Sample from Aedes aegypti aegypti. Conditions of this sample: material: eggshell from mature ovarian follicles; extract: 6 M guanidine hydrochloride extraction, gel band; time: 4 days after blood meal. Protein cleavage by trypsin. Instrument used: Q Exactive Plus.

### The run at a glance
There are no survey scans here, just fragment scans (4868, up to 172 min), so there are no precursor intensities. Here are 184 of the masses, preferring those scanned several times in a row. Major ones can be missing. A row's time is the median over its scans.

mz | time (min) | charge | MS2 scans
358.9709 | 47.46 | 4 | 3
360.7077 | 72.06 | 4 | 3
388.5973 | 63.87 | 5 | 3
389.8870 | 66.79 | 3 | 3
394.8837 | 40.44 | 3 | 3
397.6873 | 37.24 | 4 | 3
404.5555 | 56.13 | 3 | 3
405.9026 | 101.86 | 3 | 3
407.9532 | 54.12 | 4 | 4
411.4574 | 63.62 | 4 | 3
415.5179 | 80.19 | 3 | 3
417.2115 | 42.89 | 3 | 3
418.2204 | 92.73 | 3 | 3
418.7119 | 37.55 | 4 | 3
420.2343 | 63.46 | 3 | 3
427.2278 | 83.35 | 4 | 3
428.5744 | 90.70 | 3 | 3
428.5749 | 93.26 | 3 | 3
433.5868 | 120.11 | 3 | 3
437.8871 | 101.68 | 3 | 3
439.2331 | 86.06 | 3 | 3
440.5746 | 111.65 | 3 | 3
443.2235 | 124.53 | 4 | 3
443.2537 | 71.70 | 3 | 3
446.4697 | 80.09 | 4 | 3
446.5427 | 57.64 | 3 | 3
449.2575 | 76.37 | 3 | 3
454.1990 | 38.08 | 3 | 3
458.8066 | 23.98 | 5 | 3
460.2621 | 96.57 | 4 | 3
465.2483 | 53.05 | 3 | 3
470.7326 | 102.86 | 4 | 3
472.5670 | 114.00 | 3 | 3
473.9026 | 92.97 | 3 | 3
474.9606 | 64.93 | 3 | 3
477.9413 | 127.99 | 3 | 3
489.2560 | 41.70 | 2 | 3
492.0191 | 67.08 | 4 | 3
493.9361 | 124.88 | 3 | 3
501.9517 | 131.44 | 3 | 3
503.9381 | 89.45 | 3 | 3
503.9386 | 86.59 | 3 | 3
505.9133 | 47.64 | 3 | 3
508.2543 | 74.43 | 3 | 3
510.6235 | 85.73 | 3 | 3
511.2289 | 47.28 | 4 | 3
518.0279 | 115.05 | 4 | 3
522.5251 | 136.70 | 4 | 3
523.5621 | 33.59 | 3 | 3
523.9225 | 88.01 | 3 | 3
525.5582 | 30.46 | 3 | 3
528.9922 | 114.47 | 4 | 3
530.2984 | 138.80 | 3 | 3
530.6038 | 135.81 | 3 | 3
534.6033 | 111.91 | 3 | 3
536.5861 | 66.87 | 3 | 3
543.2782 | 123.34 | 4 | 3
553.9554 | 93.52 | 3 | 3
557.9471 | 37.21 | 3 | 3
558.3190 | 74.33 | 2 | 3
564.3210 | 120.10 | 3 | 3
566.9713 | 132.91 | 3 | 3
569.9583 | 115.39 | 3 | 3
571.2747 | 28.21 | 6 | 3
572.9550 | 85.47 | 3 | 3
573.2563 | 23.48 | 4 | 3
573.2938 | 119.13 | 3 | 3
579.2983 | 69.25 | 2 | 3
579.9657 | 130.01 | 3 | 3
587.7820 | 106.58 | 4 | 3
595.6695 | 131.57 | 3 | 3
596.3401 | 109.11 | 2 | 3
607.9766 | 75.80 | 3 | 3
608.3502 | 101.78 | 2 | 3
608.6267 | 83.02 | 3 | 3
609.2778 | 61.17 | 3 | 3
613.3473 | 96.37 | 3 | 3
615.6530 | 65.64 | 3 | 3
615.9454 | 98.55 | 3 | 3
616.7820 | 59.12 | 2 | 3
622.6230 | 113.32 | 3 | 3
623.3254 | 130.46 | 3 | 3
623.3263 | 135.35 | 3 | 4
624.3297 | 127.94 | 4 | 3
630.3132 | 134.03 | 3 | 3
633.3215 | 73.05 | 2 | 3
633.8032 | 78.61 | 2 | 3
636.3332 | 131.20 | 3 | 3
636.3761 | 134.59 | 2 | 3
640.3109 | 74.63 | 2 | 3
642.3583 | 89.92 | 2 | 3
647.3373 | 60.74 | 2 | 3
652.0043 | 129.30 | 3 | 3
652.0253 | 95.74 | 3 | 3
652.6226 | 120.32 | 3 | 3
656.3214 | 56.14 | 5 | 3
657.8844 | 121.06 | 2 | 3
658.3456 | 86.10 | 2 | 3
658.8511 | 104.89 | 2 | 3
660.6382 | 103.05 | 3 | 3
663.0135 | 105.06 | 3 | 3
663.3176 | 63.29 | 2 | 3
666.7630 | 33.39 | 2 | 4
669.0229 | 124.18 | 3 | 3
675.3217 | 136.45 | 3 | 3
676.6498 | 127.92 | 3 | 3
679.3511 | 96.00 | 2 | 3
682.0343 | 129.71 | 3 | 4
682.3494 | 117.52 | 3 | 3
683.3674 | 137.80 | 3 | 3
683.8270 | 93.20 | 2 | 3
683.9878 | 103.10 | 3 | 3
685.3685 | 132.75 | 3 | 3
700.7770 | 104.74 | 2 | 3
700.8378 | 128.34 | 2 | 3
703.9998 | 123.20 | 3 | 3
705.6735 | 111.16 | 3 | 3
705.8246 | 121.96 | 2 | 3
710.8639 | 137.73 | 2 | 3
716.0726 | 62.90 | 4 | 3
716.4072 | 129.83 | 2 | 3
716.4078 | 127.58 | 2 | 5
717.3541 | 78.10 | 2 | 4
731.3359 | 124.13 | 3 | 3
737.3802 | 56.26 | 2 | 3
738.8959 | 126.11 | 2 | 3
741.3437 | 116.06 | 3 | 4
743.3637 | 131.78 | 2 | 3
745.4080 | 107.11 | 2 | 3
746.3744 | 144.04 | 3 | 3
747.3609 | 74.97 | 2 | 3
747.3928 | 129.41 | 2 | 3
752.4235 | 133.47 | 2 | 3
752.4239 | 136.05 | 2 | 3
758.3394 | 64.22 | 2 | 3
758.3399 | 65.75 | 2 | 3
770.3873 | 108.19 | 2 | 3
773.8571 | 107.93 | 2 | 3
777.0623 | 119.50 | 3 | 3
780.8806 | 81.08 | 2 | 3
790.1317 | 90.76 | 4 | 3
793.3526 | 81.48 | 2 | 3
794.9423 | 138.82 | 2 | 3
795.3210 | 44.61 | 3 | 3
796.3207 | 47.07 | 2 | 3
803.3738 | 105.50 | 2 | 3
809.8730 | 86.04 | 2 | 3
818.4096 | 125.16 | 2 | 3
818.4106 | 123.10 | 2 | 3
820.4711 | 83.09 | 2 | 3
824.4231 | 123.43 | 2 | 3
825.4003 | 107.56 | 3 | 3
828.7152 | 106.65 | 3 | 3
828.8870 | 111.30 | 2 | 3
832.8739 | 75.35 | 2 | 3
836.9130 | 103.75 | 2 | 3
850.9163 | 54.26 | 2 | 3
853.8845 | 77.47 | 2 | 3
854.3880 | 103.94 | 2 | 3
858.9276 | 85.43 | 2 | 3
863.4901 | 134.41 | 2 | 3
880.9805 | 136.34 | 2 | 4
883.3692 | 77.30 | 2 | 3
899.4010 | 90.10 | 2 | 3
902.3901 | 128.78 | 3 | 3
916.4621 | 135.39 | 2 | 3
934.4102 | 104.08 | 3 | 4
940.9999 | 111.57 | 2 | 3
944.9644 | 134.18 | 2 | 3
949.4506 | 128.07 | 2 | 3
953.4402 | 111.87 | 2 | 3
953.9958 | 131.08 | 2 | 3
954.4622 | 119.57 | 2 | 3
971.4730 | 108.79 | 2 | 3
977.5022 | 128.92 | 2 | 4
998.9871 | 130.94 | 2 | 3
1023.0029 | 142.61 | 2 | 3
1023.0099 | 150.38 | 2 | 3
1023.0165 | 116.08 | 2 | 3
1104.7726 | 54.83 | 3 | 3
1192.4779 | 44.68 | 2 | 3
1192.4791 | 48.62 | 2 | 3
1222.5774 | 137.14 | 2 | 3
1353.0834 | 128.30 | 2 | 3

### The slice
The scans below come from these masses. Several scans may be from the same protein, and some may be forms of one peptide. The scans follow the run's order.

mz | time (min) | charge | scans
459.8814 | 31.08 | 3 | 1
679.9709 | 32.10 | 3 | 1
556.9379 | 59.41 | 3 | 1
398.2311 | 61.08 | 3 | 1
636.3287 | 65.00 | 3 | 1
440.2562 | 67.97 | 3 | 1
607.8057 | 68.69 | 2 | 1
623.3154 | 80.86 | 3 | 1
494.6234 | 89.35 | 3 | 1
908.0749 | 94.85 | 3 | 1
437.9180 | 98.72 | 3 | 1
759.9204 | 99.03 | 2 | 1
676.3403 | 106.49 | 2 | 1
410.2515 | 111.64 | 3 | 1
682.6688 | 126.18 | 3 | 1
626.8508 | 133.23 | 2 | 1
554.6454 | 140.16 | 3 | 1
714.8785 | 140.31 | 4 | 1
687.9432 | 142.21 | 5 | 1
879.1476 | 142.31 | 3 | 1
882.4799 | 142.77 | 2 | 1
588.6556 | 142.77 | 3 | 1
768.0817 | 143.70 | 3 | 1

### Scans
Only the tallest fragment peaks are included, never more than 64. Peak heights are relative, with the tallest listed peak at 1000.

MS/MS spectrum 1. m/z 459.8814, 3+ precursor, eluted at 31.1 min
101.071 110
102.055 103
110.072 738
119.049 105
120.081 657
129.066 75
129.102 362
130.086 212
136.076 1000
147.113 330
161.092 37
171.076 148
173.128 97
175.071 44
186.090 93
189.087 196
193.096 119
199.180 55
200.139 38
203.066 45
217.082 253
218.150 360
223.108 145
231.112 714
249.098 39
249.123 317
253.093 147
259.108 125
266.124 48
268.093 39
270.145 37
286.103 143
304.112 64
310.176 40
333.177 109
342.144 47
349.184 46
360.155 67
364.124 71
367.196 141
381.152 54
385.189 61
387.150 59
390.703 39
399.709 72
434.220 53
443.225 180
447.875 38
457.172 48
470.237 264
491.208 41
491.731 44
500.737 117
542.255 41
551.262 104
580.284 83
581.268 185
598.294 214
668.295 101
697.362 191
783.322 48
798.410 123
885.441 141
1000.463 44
Hits:
* EFTDSTVQHDAK	near certain
Fragment assignments: 147.113 [y1]; 218.150 [y2]; 333.177 [y3]; 470.237 [y4]; 598.294 [y5]; 697.362 [y6]; 349.184 [y6++]; 798.410 [y7]; 399.709 [y7++]; 885.441 [y8]; 443.225 [y8++]; 1000.463 [y9]; 500.737 [y9++]; 551.262 [y10++]; 129.102 [y1-H2O]; 130.086 [y1-NH3]; 200.139 [y2-H2O]; 580.284 [y5-H2O]; 581.268 [y5-NH3]; 390.703 [y7-H2O++]; 434.220 [y8-H2O++]; 491.731 [y9-H2O++]; 542.255 [y10-H2O++]; 259.108 [b2-H2O]; 360.155 [b3-H2O]; 102.055 [a1]; 249.123 [a2]; 161.092 [ST-CO internal]; 171.076 [ST-H2O internal]; 175.071 [DS-CO internal]; 189.087 [ST internal]; 203.066 [DS internal]; 217.082 [TD internal]; 253.093 [HD internal]; 266.124 [QH internal]; 286.103 [TDS-H2O internal]; 304.112 [TDS internal]; 381.152 [QHD internal]; 101.071 [immonium Q]; 110.072 [immonium H]; 120.081 [immonium F]

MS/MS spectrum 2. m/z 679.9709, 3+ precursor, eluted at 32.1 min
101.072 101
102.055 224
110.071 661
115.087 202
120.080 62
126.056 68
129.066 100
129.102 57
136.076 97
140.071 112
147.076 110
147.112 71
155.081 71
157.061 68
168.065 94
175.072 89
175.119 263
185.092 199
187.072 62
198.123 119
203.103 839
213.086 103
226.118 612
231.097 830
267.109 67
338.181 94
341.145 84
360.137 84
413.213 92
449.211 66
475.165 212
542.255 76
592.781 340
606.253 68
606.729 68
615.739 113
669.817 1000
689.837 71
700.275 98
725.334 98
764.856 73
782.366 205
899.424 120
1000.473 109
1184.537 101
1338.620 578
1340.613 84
Hits:
* TEEDPQPGPSTSNGVEHEK	near certain
Fragment assignments: 147.112 [y1]; 413.213 [y3]; 542.255 [y4]; 899.424 [y8]; 1000.473 [y9]; 1184.537 [y11]; 592.781 [y11++]; 1338.620 [y13]; 669.817 [y13++]; 782.366 [y15++]; 231.097 [b2]; 360.137 [b3]; 475.165 [b4]; 700.275 [b6]; 129.102 [y1-H2O]; 725.334 [y14-NH3++]; 213.086 [b2-H2O]; 203.103 [a2]; 155.081 [PG internal]; 185.092 [PS internal]; 198.123 [PQ-CO internal]; 226.118 [PQ internal]; 267.109 [EH internal]; 341.145 [DPQ internal]; 101.072 [immonium Q]; 102.055 [immonium E]; 110.071 [immonium H]

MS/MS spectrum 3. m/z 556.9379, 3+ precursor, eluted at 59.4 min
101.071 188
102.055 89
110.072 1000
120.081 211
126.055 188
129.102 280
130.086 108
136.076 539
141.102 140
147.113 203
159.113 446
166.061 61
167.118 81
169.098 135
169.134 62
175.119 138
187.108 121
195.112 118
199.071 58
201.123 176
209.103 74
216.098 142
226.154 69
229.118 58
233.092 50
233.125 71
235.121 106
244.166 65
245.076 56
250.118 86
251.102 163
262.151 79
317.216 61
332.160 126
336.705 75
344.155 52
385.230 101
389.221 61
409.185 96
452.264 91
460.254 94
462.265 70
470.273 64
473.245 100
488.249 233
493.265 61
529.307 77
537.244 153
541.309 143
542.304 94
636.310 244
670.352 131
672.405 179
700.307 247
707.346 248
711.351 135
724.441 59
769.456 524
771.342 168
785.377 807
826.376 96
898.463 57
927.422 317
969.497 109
Hits:
* RIEAAEDIAYQM[+15.9949]SR	near certain
Fragment assignments: 175.119 [y1]; 262.151 [y2]; 409.185 [y3]; 537.244 [y4]; 700.307 [y5]; 771.342 [y6]; 470.273 [b4]; 541.309 [b5]; 670.352 [b6]; 785.377 [b7]; 898.463 [b8]; 969.497 [b9]; 473.245 [y4-CH4SO]; 636.310 [y5-CH4SO]; 707.346 [y6-CH4SO]; 452.264 [b4-H2O]; 101.071 [immonium Q]; 102.055 [immonium E]; 136.076 [immonium Y]

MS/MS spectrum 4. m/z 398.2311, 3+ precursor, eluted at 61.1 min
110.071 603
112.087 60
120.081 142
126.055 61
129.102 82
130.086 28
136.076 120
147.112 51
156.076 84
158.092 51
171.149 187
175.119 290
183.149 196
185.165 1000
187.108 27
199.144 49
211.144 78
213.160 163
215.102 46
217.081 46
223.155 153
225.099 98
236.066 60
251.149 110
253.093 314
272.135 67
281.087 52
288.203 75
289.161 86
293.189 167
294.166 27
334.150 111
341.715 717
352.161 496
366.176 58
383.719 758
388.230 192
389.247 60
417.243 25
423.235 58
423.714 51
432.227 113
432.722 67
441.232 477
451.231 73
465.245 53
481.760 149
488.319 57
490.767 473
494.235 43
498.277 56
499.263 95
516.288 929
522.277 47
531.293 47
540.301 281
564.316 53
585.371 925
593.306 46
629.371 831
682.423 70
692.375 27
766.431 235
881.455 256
Hits:
* LVVDHIQVNR	near certain
Fragment assignments: 175.119 [y1]; 289.161 [y2]; 388.230 [y3]; 516.288 [y4]; 629.371 [y5]; 766.431 [y6]; 383.719 [y6++]; 881.455 [y7]; 441.232 [y7++]; 490.767 [y8++]; 540.301 [y9++]; 213.160 [b2]; 564.316 [b5]; 158.092 [y1-NH3]; 272.135 [y2-NH3]; 498.277 [y4-H2O]; 499.263 [y4-NH3]; 432.227 [y7-H2O++]; 432.722 [y7-NH3++]; 481.760 [y8-H2O++]; 531.293 [y9-H2O++]; 185.165 [a2]; 171.149 [VV-CO internal]; 187.108 [VD-CO internal]; 199.144 [VV internal]; 215.102 [VD internal]; 223.155 [HI-CO internal]; 225.099 [DH-CO internal]; 251.149 [HI internal]; 253.093 [DH internal]; 352.161 [VDH internal]; 366.176 [DHI internal]; 451.231 [VVDH internal]; 465.245 [VDHI internal]; 494.235 [DHIQ internal]; 110.071 [immonium H]; 112.087 [immonium R-NH3]

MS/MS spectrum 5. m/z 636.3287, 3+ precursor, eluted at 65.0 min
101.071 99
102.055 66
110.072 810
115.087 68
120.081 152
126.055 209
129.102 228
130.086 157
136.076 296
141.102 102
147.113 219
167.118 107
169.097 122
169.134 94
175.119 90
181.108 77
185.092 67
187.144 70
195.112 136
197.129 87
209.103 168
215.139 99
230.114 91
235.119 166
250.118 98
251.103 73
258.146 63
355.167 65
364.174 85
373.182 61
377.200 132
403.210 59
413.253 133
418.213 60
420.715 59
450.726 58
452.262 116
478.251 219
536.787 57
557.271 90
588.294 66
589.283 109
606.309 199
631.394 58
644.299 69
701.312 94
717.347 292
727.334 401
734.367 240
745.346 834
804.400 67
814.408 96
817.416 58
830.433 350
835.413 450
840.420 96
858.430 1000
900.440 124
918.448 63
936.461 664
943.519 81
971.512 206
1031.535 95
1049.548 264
Hits:
* GLRDDSTILTTQQTTEK	near certain
Fragment assignments: 147.113 [y1]; 377.200 [y3]; 478.251 [y4]; 606.309 [y5]; 734.367 [y6]; 835.413 [y7]; 418.213 [y7++]; 936.461 [y8]; 1049.548 [y9]; 557.271 [b5]; 644.299 [b6]; 745.346 [b7]; 373.182 [b7++]; 858.430 [b8]; 971.512 [b9]; 536.787 [b10++]; 129.102 [y1-H2O]; 130.086 [y1-NH3]; 258.146 [y2-H2O]; 588.294 [y5-H2O]; 589.283 [y5-NH3]; 717.347 [y6-NH3]; 918.448 [y8-H2O]; 1031.535 [y9-H2O]; 727.334 [b7-H2O]; 364.174 [b7-H2O++]; 840.420 [b8-H2O]; 420.715 [b8-H2O++]; 830.433 [a8]; 943.519 [a9]; 187.144 [TI-CO internal]; 197.129 [TI-H2O internal]; 215.139 [TI internal]; 230.114 [TQ internal]; 101.071 [immonium Q]; 102.055 [immonium E]

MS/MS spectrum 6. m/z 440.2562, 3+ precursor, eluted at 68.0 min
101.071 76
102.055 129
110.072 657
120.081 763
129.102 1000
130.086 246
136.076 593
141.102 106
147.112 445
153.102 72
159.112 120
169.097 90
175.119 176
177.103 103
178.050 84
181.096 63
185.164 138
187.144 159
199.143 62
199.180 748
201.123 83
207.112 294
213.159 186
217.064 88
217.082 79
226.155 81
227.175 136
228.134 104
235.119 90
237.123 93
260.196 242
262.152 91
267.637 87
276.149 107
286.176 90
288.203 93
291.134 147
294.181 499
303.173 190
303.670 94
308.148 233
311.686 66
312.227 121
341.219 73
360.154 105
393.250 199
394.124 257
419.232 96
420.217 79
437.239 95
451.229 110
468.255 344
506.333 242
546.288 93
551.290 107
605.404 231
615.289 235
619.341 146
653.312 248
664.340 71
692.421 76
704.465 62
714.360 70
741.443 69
Hits:
* KPAGNM[+15.9949]VVLVFK	near certain
Fragment assignments: 147.112 [y1]; 294.181 [y2]; 393.250 [y3]; 506.333 [y4]; 605.404 [y5]; 704.465 [y6]; 226.155 [b2]; 468.255 [b5]; 615.289 [b6]; 308.148 [b6++]; 714.360 [b7]; 129.102 [y1-H2O]; 130.086 [y1-NH3]; 169.097 [b4-NH3++]; 451.229 [b5-NH3]; 551.290 [b6-CH4SO]; 312.227 [VVL internal]; 120.081 [immonium F]

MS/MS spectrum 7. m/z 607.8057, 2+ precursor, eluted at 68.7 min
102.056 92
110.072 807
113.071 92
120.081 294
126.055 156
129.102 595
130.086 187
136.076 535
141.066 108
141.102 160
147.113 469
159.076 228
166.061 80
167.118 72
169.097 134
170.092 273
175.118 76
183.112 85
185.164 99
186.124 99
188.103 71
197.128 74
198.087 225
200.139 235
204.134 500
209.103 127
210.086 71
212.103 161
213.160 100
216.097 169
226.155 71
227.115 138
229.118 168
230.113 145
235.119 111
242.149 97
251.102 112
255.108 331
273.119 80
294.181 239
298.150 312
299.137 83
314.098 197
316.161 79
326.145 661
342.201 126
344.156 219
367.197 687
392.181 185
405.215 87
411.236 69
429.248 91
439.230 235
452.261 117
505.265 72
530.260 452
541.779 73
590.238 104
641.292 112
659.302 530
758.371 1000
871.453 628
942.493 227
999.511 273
Hits:
* GGTGAIVEYYGK	near certain
Fragment assignments: 147.113 [y1]; 204.134 [y2]; 367.197 [y3]; 530.260 [y4]; 659.302 [y5]; 758.371 [y6]; 871.453 [y7]; 942.493 [y8]; 999.511 [y9]; 216.097 [b3]; 273.119 [b4]; 344.156 [b5]; 129.102 [y1-H2O]; 130.086 [y1-NH3]; 186.124 [y2-H2O]; 641.292 [y5-H2O]; 541.779 [y10-H2O++]; 198.087 [b3-H2O]; 255.108 [b4-H2O]; 326.145 [b5-H2O]; 439.230 [b6-H2O]; 188.103 [a3]; 316.161 [a5]; 141.066 [GT-H2O internal]; 159.076 [GT internal]; 185.164 [IV-CO internal]; 212.103 [TGA-H2O internal]; 213.160 [IV internal]; 229.118 [VE internal]; 230.113 [TGA internal]; 242.149 [GAI internal]; 342.201 [IVE internal]; 392.181 [VEY internal]; 505.265 [IVEY internal]; 102.056 [immonium E]; 136.076 [immonium Y]

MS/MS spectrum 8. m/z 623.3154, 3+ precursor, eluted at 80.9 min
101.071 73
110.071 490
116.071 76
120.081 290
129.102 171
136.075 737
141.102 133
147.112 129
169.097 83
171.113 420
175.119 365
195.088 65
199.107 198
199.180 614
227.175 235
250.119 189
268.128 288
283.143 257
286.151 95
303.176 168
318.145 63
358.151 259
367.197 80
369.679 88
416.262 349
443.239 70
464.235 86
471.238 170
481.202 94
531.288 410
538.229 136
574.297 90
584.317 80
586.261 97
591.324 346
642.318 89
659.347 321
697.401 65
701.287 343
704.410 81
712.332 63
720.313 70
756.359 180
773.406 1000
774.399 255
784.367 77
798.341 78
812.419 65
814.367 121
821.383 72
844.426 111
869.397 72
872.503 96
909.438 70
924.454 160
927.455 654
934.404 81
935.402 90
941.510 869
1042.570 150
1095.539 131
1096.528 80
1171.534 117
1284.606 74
Hits:
* ILYGHLDDPANQDIQR	near certain
Fragment assignments: 175.119 [y1]; 303.176 [y2]; 416.262 [y3]; 531.288 [y4]; 659.347 [y5]; 844.426 [y7]; 471.238 [y8++]; 1171.534 [y10]; 1284.606 [y11]; 821.383 [y14++]; 227.175 [b2]; 584.317 [b5]; 697.401 [b6]; 812.419 [b7]; 927.455 [b8]; 464.235 [b8++]; 1095.539 [b10]; 286.151 [y2-NH3]; 642.318 [y5-NH3]; 756.359 [y6-NH3]; 924.454 [y8-NH3]; 909.438 [b8-H2O]; 199.180 [a2]; 141.102 [PA-CO internal]; 169.097 [PA internal]; 195.088 [GH internal]; 358.151 [YGH internal]; 481.202 [HLDD internal]; 101.071 [immonium Q]; 110.071 [immonium H]; 136.075 [immonium Y]

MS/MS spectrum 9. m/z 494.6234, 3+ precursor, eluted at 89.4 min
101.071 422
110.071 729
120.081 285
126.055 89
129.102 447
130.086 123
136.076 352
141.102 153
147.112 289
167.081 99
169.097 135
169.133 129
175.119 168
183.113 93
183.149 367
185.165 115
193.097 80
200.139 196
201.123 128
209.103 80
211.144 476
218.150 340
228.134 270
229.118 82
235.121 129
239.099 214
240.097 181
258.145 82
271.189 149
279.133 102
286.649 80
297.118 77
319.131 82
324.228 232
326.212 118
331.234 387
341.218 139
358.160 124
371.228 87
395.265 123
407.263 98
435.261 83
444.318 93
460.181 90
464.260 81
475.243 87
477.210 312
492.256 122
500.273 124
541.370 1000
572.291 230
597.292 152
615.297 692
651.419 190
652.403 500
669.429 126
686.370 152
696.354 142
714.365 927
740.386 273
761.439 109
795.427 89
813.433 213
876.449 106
Hits:
* KELEDVVQPIIAK	near certain
Fragment assignments: 147.112 [y1]; 218.150 [y2]; 331.234 [y3]; 444.318 [y4]; 541.370 [y5]; 271.189 [y5++]; 669.429 [y6]; 258.145 [b2]; 371.228 [b3]; 500.273 [b4]; 615.297 [b5]; 714.365 [b6]; 813.433 [b7]; 129.102 [y1-H2O]; 130.086 [y1-NH3]; 200.139 [y2-H2O]; 201.123 [y2-NH3]; 652.403 [y6-NH3]; 597.292 [b5-H2O]; 696.354 [b6-H2O]; 795.427 [b7-H2O]; 686.370 [a6]; 183.149 [PI-CO internal]; 211.144 [PI internal]; 228.134 [VQ internal]; 324.228 [PII internal]; 358.160 [LED internal]; 395.265 [PIIA internal]; 101.071 [immonium Q]

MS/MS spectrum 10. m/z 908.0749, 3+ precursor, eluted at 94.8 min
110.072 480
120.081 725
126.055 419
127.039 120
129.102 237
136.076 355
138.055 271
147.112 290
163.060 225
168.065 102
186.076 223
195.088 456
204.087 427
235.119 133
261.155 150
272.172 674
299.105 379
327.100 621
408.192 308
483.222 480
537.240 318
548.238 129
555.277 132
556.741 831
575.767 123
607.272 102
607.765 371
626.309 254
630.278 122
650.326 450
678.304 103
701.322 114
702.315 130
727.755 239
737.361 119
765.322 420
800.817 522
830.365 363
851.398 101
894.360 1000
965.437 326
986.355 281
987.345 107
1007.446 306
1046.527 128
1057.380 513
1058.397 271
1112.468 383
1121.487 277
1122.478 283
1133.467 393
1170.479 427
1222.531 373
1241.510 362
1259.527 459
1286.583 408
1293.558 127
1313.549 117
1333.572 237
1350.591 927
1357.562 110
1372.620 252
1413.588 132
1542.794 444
Hits:
* GHLDNISNNM[+15.9949]FIGATNIENNEM[+15.9949]NK	near certain
Fragment assignments: 147.112 [y1]; 261.155 [y2]; 408.192 [y3]; 765.322 [y6]; 894.360 [y7]; 1007.446 [y8]; 1121.487 [y9]; 1222.531 [y10]; 1293.558 [y11]; 1350.591 [y12]; 195.088 [b2]; 537.240 [b5]; 650.326 [b6]; 737.361 [b7]; 851.398 [b8]; 965.437 [b9]; 483.222 [b9++]; 1112.468 [b10]; 556.741 [b10++]; 1259.527 [b11]; 630.278 [b11++]; 1372.620 [b12]; 129.102 [y1-H2O]; 701.322 [y6-CH4SO]; 830.365 [y7-CH4SO]; 1333.572 [y12-NH3]; 548.238 [b10-NH3++]; 678.304 [b12-NH3++]; 110.072 [immonium H]; 120.081 [immonium F]

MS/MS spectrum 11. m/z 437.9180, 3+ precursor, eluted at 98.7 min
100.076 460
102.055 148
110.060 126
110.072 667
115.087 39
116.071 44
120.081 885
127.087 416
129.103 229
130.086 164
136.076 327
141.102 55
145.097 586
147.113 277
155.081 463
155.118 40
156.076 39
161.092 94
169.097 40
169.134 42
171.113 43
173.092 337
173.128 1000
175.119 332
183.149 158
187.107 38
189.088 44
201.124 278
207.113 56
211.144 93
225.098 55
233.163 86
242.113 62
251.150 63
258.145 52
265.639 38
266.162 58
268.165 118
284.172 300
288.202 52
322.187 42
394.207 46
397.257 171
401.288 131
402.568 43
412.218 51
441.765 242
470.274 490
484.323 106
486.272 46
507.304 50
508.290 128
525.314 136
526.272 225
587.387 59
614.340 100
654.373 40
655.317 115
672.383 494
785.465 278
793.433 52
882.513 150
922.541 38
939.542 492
Hits:
* ATSLGPLFQLHK	near certain
Fragment assignments: 147.113 [y1]; 284.172 [y2]; 397.257 [y3]; 525.314 [y4]; 672.383 [y5]; 785.465 [y6]; 882.513 [y7]; 441.765 [y7++]; 939.542 [y8]; 470.274 [y8++]; 173.092 [b2]; 129.103 [y1-H2O]; 130.086 [y1-NH3]; 266.162 [y2-H2O]; 507.304 [y4-H2O]; 508.290 [y4-NH3]; 155.081 [b2-H2O]; 242.113 [b3-H2O]; 412.218 [b5-H2O]; 145.097 [a2]; 161.092 [TS-CO internal]; 171.113 [LG internal]; 173.128 [SL-CO internal]; 183.149 [PL-CO internal]; 189.088 [TS internal]; 201.124 [SL internal]; 211.144 [PL internal]; 251.150 [LH internal]; 258.145 [SLG internal]; 268.165 [LGP internal]; 486.272 [PLFQ internal]; 110.072 [immonium H]; 120.081 [immonium F]

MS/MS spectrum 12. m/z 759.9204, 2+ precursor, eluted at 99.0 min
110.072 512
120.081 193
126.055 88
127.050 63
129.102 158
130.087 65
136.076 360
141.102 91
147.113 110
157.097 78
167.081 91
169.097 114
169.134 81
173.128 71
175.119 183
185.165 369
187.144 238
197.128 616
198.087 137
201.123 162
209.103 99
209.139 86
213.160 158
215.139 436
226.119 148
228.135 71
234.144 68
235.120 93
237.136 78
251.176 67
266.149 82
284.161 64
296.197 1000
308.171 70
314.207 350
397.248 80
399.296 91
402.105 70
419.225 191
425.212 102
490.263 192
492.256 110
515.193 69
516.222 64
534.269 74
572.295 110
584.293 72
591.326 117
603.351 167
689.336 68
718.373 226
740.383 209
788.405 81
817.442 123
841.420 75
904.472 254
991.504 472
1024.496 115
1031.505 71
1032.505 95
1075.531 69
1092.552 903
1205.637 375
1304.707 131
Hits:
* ITVITSSVDLANASK	near certain
Fragment assignments: 147.113 [y1]; 234.144 [y2]; 419.225 [y4]; 490.263 [y5]; 603.351 [y6]; 718.373 [y7]; 817.442 [y8]; 904.472 [y9]; 991.504 [y10]; 1092.552 [y11]; 1205.637 [y12]; 1304.707 [y13]; 215.139 [b2]; 314.207 [b3]; 129.102 [y1-H2O]; 130.087 [y1-NH3]; 1075.531 [y11-NH3]; 197.128 [b2-H2O]; 296.197 [b3-H2O]; 187.144 [a2]; 173.128 [TV-CO internal]; 185.165 [VI-CO internal]; 201.123 [TV internal]; 213.160 [VI internal]

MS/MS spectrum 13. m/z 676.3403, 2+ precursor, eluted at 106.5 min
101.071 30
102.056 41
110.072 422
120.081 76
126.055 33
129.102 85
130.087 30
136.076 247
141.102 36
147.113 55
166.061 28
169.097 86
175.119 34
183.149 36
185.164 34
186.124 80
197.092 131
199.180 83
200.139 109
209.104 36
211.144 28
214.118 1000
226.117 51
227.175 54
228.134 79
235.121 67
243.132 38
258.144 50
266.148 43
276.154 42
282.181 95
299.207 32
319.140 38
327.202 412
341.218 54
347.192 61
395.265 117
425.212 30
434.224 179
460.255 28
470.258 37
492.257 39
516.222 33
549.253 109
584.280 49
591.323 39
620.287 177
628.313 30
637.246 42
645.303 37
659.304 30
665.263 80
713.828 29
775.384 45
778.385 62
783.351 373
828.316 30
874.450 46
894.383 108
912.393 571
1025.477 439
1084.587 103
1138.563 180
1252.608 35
Hits:
* VNLLEYADSAEK	near certain
Fragment assignments: 147.113 [y1]; 276.154 [y2]; 347.192 [y3]; 434.224 [y4]; 549.253 [y5]; 620.287 [y6]; 783.351 [y7]; 912.393 [y8]; 1025.477 [y9]; 1138.563 [y10]; 1252.608 [y11]; 214.118 [b2]; 327.202 [b3]; 129.102 [y1-H2O]; 130.087 [y1-NH3]; 258.144 [y2-H2O]; 894.383 [y8-H2O]; 197.092 [b2-NH3]; 186.124 [a2]; 299.207 [a3]; 199.180 [LL-CO internal]; 200.139 [NL-CO internal]; 227.175 [LL internal]; 228.134 [NL internal]; 243.132 [LE internal]; 341.218 [NLL internal]; 470.258 [NLLE internal]; 102.056 [immonium E]; 136.076 [immonium Y]

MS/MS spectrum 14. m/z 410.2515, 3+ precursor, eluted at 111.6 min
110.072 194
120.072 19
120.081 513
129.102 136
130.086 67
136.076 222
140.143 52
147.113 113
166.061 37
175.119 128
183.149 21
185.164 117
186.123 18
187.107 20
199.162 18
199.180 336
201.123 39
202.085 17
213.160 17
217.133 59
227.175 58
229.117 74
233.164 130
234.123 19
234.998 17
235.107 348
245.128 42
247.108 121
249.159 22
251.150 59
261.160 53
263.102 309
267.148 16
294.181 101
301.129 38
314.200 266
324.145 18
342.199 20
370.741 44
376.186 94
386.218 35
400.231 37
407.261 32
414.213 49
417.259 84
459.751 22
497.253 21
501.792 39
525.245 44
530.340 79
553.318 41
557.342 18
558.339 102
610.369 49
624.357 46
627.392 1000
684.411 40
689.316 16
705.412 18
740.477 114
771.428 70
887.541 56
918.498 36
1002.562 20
Hits:
* LLDFLPINKR	near certain
Fragment assignments: 175.119 [y1]; 417.259 [y3]; 530.340 [y4]; 627.392 [y5]; 314.200 [y5++]; 740.477 [y6]; 370.741 [y6++]; 887.541 [y7]; 1002.562 [y8]; 501.792 [y8++]; 227.175 [b2]; 342.199 [b3]; 400.231 [y3-NH3]; 610.369 [y5-NH3]; 199.180 [a2]; 201.123 [LD-CO internal]; 229.117 [LD internal]; 233.164 [FL-CO internal]; 235.107 [DF-CO internal]; 261.160 [FL internal]; 263.102 [DF internal]; 376.186 [LDF internal]; 120.081 [immonium F]

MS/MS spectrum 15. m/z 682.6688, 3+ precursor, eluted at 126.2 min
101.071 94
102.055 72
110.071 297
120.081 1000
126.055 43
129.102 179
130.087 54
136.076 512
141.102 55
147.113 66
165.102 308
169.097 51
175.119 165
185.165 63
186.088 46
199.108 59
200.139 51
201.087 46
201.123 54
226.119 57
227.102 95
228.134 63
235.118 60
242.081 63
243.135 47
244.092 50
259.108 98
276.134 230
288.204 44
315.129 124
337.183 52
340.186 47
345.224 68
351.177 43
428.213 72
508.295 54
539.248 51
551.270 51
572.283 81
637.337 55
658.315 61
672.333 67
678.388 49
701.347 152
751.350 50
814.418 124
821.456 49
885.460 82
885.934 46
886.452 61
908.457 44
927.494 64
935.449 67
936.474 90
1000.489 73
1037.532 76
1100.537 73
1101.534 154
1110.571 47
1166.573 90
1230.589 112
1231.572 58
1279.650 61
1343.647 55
Hits:
* FQAENLLETDALEHM[+15.9949]LR	near certain
Fragment assignments: 175.119 [y1]; 288.204 [y2]; 701.347 [y5]; 351.177 [y5++]; 814.418 [y6]; 885.460 [y7]; 1000.489 [y8]; 1101.534 [y9]; 551.270 [y9++]; 1230.589 [y10]; 1343.647 [y11]; 672.333 [y11++]; 885.934 [y15++]; 276.134 [b2]; 508.295 [y4-CH4SO]; 637.337 [y5-CH4SO]; 821.456 [y7-CH4SO]; 1037.532 [y9-CH4SO]; 1166.573 [y10-CH4SO]; 259.108 [b2-NH3]; 200.139 [NL-CO internal]; 201.087 [AE internal]; 228.134 [NL internal]; 243.135 [LE internal]; 244.092 [EN internal]; 315.129 [AEN internal]; 428.213 [AENL internal]; 101.071 [immonium Q]; 102.055 [immonium E]; 110.071 [immonium H]; 120.081 [immonium F]

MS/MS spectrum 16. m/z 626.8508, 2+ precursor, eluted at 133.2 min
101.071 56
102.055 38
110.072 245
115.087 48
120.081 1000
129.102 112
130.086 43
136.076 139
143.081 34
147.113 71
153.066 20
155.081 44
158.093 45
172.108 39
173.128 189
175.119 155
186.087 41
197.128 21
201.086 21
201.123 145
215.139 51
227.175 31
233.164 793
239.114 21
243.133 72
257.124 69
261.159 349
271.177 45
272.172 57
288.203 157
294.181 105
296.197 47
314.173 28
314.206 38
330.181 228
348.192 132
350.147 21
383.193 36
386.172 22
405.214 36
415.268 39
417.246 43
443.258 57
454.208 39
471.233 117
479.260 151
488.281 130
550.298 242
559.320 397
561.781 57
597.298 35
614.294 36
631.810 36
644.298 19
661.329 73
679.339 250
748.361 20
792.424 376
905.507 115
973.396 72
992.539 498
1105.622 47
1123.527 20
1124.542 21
Hits:
* FLSILEAGQFK	near certain
Fragment assignments: 147.113 [y1]; 294.181 [y2]; 479.260 [y4]; 550.298 [y5]; 679.339 [y6]; 792.424 [y7]; 905.507 [y8]; 992.539 [y9]; 1105.622 [y10]; 261.159 [b2]; 348.192 [b3]; 129.102 [y1-H2O]; 130.086 [y1-NH3]; 405.214 [y3-NH3]; 661.329 [y6-H2O]; 330.181 [b3-H2O]; 233.164 [a2]; 158.093 [GQ-CO internal]; 173.128 [LS-CO internal]; 186.087 [GQ internal]; 201.086 [EA internal]; 201.123 [LS internal]; 215.139 [LE-CO internal]; 227.175 [IL internal]; 243.133 [LE internal]; 257.124 [AGQ internal]; 296.197 [LSI-H2O internal]; 314.173 [LEA internal]; 314.206 [LSI internal]; 101.071 [immonium Q]; 102.055 [immonium E]; 120.081 [immonium F]

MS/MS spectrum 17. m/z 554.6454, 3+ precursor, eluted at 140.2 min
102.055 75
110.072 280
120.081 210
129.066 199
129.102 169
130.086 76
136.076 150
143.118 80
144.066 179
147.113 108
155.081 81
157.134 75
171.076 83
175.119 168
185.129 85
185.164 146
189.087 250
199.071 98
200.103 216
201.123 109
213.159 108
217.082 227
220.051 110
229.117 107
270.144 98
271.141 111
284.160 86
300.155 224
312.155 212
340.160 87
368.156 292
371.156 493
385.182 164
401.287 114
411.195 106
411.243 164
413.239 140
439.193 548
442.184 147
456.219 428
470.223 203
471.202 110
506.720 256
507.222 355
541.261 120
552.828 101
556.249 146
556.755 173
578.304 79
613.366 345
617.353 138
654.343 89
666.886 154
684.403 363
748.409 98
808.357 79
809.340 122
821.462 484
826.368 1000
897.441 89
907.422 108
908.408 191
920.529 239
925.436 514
Hits:
* DTIVEAIVHAPDIIR	near certain
Fragment assignments: 175.119 [y1]; 401.287 [y3]; 613.366 [y5]; 684.403 [y6]; 821.462 [y7]; 920.529 [y8]; 552.828 [y10++]; 617.353 [y11++]; 666.886 [y12++]; 217.082 [b2]; 199.071 [b2-H2O]; 312.155 [b3-H2O]; 189.087 [a2]; 300.155 [VEA internal]; 413.239 [IVEA internal]; 102.055 [immonium E]; 110.072 [immonium H]

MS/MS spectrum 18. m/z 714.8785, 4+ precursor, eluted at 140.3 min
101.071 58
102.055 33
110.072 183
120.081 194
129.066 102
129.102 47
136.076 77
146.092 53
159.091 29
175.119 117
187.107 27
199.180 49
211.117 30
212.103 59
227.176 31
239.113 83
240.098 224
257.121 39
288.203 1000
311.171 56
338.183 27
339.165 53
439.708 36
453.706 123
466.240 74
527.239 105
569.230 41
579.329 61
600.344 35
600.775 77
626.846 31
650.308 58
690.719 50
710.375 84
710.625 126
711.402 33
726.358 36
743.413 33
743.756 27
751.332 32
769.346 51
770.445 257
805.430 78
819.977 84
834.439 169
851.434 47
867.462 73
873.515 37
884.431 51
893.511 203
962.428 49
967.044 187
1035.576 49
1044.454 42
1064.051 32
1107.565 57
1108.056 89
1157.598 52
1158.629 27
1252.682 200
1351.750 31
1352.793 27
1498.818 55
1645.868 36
Hits:
* QQVSGEGTHFFVPWVQRPIIFDIR	near certain
Fragment assignments: 175.119 [y1]; 288.203 [y2]; 873.515 [y7]; 770.445 [y12++]; 819.977 [y13++]; 893.511 [y14++]; 967.044 [y15++]; 1035.576 [y16++]; 690.719 [y16+++]; 743.413 [y18+++]; 805.430 [y20+++]; 834.439 [y21+++]; 867.462 [y22+++]; 257.121 [b2]; 239.113 [b2-H2O]; 240.098 [b2-NH3]; 338.183 [b3-H2O]; 339.165 [b3-NH3]; 769.346 [b8-H2O]; 453.706 [b9-H2O++]; 527.239 [b10-H2O++]; 600.775 [b11-H2O++]; 650.308 [b12-H2O++]; 101.071 [a1]; 710.375 [prec-H2O++++]; 710.625 [prec-NH3++++]; 187.107 [VS internal]; 199.180 [II-CO internal]; 227.176 [II internal]; 102.055 [immonium E]; 110.072 [immonium H]; 120.081 [immonium F]; 159.091 [immonium W]

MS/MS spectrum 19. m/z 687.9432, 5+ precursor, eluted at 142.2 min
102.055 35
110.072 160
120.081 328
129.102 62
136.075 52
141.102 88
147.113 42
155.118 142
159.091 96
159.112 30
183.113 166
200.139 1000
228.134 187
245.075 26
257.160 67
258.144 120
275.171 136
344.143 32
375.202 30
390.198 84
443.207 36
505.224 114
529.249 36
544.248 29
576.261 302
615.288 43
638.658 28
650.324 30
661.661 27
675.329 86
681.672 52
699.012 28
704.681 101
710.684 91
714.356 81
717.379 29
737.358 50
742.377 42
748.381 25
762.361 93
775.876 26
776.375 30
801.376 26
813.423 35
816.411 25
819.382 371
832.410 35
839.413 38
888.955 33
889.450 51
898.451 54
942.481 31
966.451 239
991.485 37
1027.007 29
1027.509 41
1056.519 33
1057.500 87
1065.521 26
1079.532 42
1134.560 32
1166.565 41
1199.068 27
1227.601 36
Hits:
* NIFTGHTAVVEDVAWHLLHESLFGSVADDQK	near certain
Fragment assignments: 147.113 [y1]; 275.171 [y2]; 390.198 [y3]; 505.224 [y4]; 576.261 [y5]; 675.329 [y6]; 762.361 [y7]; 819.382 [y8]; 966.451 [y9]; 1079.532 [y10]; 1166.565 [y11]; 898.451 [y16++]; 991.485 [y17++]; 1027.007 [y18++]; 832.410 [y22+++]; 228.134 [b2]; 375.202 [b3]; 129.102 [y1-H2O]; 257.160 [y2-H2O]; 258.144 [y2-NH3]; 801.376 [y8-H2O]; 200.139 [a2]; 245.075 [ED internal]; 344.143 [VED internal]; 102.055 [immonium E]; 110.072 [immonium H]; 120.081 [immonium F]; 159.091 [immonium W]; 1027.509 [y18++ isotope]

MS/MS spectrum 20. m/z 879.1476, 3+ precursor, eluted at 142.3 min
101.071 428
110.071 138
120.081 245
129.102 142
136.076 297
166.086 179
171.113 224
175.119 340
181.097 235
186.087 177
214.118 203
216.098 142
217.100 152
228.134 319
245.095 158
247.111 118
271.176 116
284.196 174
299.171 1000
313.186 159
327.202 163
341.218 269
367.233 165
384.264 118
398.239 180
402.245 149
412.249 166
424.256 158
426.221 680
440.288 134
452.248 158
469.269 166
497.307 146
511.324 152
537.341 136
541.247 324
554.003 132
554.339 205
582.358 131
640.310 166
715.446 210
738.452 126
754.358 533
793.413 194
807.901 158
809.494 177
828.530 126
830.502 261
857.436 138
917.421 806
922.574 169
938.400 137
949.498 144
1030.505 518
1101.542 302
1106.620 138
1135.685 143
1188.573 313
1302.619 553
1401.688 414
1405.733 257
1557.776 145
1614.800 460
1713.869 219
Hits:
* IGQLGLGVAIVGGVVNSALYNVDGGHR	near certain
Fragment assignments: 175.119 [y1]; 426.221 [y4]; 541.247 [y5]; 640.310 [y6]; 754.358 [y7]; 917.421 [y8]; 1030.505 [y9]; 1101.542 [y10]; 1188.573 [y11]; 1302.619 [y12]; 1401.688 [y13]; 1557.776 [y15]; 1614.800 [y16]; 807.901 [y16++]; 1713.869 [y17]; 857.436 [y17++]; 949.498 [y19++]; 171.113 [b2]; 299.171 [b3]; 582.358 [b6]; 738.452 [b8]; 809.494 [b9]; 922.574 [b10]; 1135.685 [b13]; 452.248 [b5-NH3]; 271.176 [a3]; 186.087 [GQ internal]; 214.118 [VN internal]; 228.134 [GLG internal]; 284.196 [LGL internal]; 313.186 [VVN internal]; 327.202 [GLGV internal]; 341.218 [LGLG internal]; 101.071 [immonium Q]; 110.071 [immonium H]; 136.076 [immonium Y]

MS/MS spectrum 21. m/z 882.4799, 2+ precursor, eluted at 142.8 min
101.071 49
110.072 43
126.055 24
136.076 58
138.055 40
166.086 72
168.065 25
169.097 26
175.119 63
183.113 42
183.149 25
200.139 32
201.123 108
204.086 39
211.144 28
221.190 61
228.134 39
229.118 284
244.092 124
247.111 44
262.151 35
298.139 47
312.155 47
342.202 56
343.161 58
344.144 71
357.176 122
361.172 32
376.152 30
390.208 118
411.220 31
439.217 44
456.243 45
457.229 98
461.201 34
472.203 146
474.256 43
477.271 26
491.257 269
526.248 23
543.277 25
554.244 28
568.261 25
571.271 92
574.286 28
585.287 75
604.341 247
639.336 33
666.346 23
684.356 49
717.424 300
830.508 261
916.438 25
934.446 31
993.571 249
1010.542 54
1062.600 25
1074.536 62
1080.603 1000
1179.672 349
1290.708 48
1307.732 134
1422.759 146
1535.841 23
Hits:
* IDLDQVSYLLITGASR	near certain
Fragment assignments: 175.119 [y1]; 262.151 [y2]; 390.208 [y4]; 491.257 [y5]; 604.341 [y6]; 717.424 [y7]; 830.508 [y8]; 993.571 [y9]; 1080.603 [y10]; 1179.672 [y11]; 1307.732 [y12]; 1422.759 [y13]; 1535.841 [y14]; 229.118 [b2]; 342.202 [b3]; 457.229 [b4]; 585.287 [b5]; 684.356 [b6]; 934.446 [b8]; 1062.600 [y10-H2O]; 1290.708 [y12-NH3]; 439.217 [b4-H2O]; 568.261 [b5-NH3]; 666.346 [b6-H2O]; 916.438 [b8-H2O]; 201.123 [a2]; 200.139 [QV-CO internal]; 228.134 [QV internal]; 244.092 [DQ internal]; 343.161 [DQV internal]; 344.144 [DLD internal]; 357.176 [LDQ internal]; 456.243 [LDQV internal]; 472.203 [DLDQ internal]; 477.271 [SYLL internal]; 101.071 [immonium Q]; 136.076 [immonium Y]

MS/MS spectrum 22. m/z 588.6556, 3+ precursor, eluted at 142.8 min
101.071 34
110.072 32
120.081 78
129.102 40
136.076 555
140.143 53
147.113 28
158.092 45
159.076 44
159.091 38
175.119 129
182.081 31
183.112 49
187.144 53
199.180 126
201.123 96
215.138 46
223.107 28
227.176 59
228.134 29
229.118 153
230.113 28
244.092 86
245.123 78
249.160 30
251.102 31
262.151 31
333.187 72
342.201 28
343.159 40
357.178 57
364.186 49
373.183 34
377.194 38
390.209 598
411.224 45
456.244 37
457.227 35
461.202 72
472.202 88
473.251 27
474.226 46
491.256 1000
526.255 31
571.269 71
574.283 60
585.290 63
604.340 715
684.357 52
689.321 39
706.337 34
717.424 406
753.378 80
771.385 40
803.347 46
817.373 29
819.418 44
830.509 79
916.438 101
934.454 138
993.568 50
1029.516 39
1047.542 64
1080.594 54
The same neutral mass as scan 21, at another charge and at about the same time. Shared peaks include that scan's y2, y4, y5, y6, y7, y8, y9 and y10.
Hits:
* IDLDQVSYLLITGASR	near certain
Fragment assignments: 175.119 [y1]; 262.151 [y2]; 333.187 [y3]; 390.209 [y4]; 491.256 [y5]; 604.340 [y6]; 717.424 [y7]; 830.509 [y8]; 993.568 [y9]; 1080.594 [y10]; 229.118 [b2]; 342.201 [b3]; 457.227 [b4]; 585.290 [b5]; 684.357 [b6]; 771.385 [b7]; 934.454 [b8]; 1047.542 [b9]; 158.092 [y1-NH3]; 245.123 [y2-NH3]; 373.183 [y4-NH3]; 473.251 [y5-H2O]; 474.226 [y5-NH3]; 753.378 [b7-H2O]; 916.438 [b8-H2O]; 1029.516 [b9-H2O]; 201.123 [a2]; 159.076 [TG internal]; 187.144 [IT-CO internal]; 199.180 [LL-CO internal]; 215.138 [IT internal]; 223.107 [SY-CO internal]; 227.176 [LL internal]; 228.134 [QV internal]; 230.113 [TGA internal]; 244.092 [DQ internal]; 251.102 [SY internal]; 343.159 [DQV internal]; 357.178 [LDQ internal]; 364.186 [SYL internal]; 456.244 [LDQV internal]; 472.202 [DLDQ internal]; 101.071 [immonium Q]; 136.076 [immonium Y]

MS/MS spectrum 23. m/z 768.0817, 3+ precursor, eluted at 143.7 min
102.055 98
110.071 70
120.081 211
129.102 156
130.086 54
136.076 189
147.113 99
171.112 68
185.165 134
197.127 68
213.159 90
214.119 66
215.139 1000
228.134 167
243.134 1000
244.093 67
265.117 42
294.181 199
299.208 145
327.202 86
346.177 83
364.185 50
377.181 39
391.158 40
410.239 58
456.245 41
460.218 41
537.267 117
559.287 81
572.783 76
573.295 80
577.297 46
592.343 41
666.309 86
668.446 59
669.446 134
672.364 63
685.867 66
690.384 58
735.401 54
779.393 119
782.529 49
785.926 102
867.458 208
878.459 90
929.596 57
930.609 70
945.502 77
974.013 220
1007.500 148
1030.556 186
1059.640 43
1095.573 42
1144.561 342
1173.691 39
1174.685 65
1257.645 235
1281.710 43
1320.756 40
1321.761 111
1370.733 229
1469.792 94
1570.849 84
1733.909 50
Hits:
* LELGGVYTVILHEVLENEFK	near certain
Fragment assignments: 147.113 [y1]; 294.181 [y2]; 537.267 [y4]; 666.309 [y5]; 779.393 [y6]; 878.459 [y7]; 1007.500 [y8]; 1144.561 [y9]; 572.783 [y9++]; 1257.645 [y10]; 1370.733 [y11]; 685.867 [y11++]; 1469.792 [y12]; 735.401 [y12++]; 1570.849 [y13]; 785.926 [y13++]; 1733.909 [y14]; 867.458 [y14++]; 945.502 [y16++]; 974.013 [y17++]; 1030.556 [y18++]; 243.134 [b2]; 129.102 [y1-H2O]; 130.086 [y1-NH3]; 215.139 [a2]; 171.112 [LG internal]; 185.165 [VI-CO internal]; 213.159 [VI internal]; 214.119 [GGV internal]; 228.134 [LGG internal]; 244.093 [EN internal]; 265.117 [YT internal]; 327.202 [LGGV internal]; 346.177 [VYT-H2O internal]; 364.185 [VYT internal]; 377.181 [GGVY internal]; 391.158 [NEF internal]; 456.245 [VLEN internal]; 102.055 [immonium E]; 110.071 [immonium H]; 120.081 [immonium F]; 136.076 [immonium Y]

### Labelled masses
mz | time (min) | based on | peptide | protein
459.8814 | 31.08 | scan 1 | EFTDSTVQHDAK | AAEL017349-PA (J9E9U8)
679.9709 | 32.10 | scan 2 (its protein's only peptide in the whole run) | TEEDPQPGPSTSNGVEHEK | AAEL005904-PA (Q0IFB8) (rests on one peptide)
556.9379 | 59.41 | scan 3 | RIEAAEDIAYQM[+15.9949]SR | Prohibitin (Q16W47)
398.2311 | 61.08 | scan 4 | LVVDHIQVNR | RpL17
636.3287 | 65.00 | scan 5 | GLRDDSTILTTQQTTEK | Sepiapterin reductase (Q17JY1)
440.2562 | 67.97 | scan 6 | KPAGNM[+15.9949]VVLVFK | Oligopeptide transporter 1 (A0A6I8TQS2)
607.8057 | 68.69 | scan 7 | GGTGAIVEYYGK | Aconitate hydratase, mitochondrial (Q17EL3)
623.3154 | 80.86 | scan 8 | ILYGHLDDPANQDIQR | Aconitate hydratase, mitochondrial (Q17EL3)
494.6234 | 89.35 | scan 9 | KELEDVVQPIIAK | AAEL017349-PA (J9E9U8)
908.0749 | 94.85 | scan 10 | GHLDNISNNM[+15.9949]FIGATNIENNEM[+15.9949]NK | Aconitate hydratase, mitochondrial (Q17EL3)
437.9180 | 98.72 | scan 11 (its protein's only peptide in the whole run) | ATSLGPLFQLHK | Phenoloxidase-activating factor 2 (A0A1S4F1C9) (rests on one peptide)
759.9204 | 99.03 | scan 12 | ITVITSSVDLANASK | Sepiapterin reductase (Q17JY1)
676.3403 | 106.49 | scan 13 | VNLLEYADSAEK | Oligopeptide transporter 1 (A0A6I8TQS2)
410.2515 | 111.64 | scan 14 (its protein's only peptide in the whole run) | LLDFLPINKR | AAEL012026-PA (Q16NB7) (rests on one peptide)
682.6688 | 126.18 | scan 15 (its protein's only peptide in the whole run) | FQAENLLETDALEHM[+15.9949]LR | TEP1-F (A0A6I8T5H7) (rests on one peptide)
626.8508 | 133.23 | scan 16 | FLSILEAGQFK | Sepiapterin reductase (Q17JY1)
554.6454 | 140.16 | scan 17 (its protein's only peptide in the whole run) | DTIVEAIVHAPDIIR | Putative nuclear transport receptor ranbp7/ranbp8 importin beta superfamily (A0A0P6IZN4) (rests on one peptide)
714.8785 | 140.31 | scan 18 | QQVSGEGTHFFVPWVQRPIIFDIR | Prohibitin (Q16W47)
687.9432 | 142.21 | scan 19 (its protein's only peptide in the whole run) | NIFTGHTAVVEDVAWHLLHESLFGSVADDQK | AAEL009882-PA (Q16UI5) (rests on one peptide)
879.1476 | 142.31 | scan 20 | IGQLGLGVAIVGGVVNSALYNVDGGHR | Prohibitin (Q16W47)
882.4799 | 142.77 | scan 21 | IDLDQVSYLLITGASR | Sepiapterin reductase (Q17JY1)
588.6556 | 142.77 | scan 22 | IDLDQVSYLLITGASR | Sepiapterin reductase (Q17JY1)
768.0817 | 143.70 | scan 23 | LELGGVYTVILHEVLENEFK | Oligopeptide transporter 1 (A0A6I8TQS2)

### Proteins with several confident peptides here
- Scans 1 and 9: 2 peptides of AAEL017349-PA (AaeL_AAEL017349, J9E9U8). These scans cover residues 103-114 and 621-633 of its 655 residues.
- Scans 3, 18 and 20: 3 peptides of Prohibitin (AAEL801147, Q16W47). These scans cover residues 9-35, 47-70 and 240-253 of its 272 residues.
- Scans 5, 12, 16, 21 and 22: 4 peptides of Sepiapterin reductase (AaeL_AAEL001845, Q17JY1). These scans cover residues 9-24, 68-82 and 231-258 of its 267 residues.
- Scans 6, 13 and 23: 3 peptides of Oligopeptide transporter 1 (5570568, A0A6I8TQS2). These scans cover residues 220-231, 472-483 and 548-567 of its 724 residues.
- Scans 7, 8 and 10: 3 peptides of Aconitate hydratase, mitochondrial (AaeL_AAEL003734, Q17EL3). These scans cover residues 89-104, 279-290 and 629-652 of its 803 residues.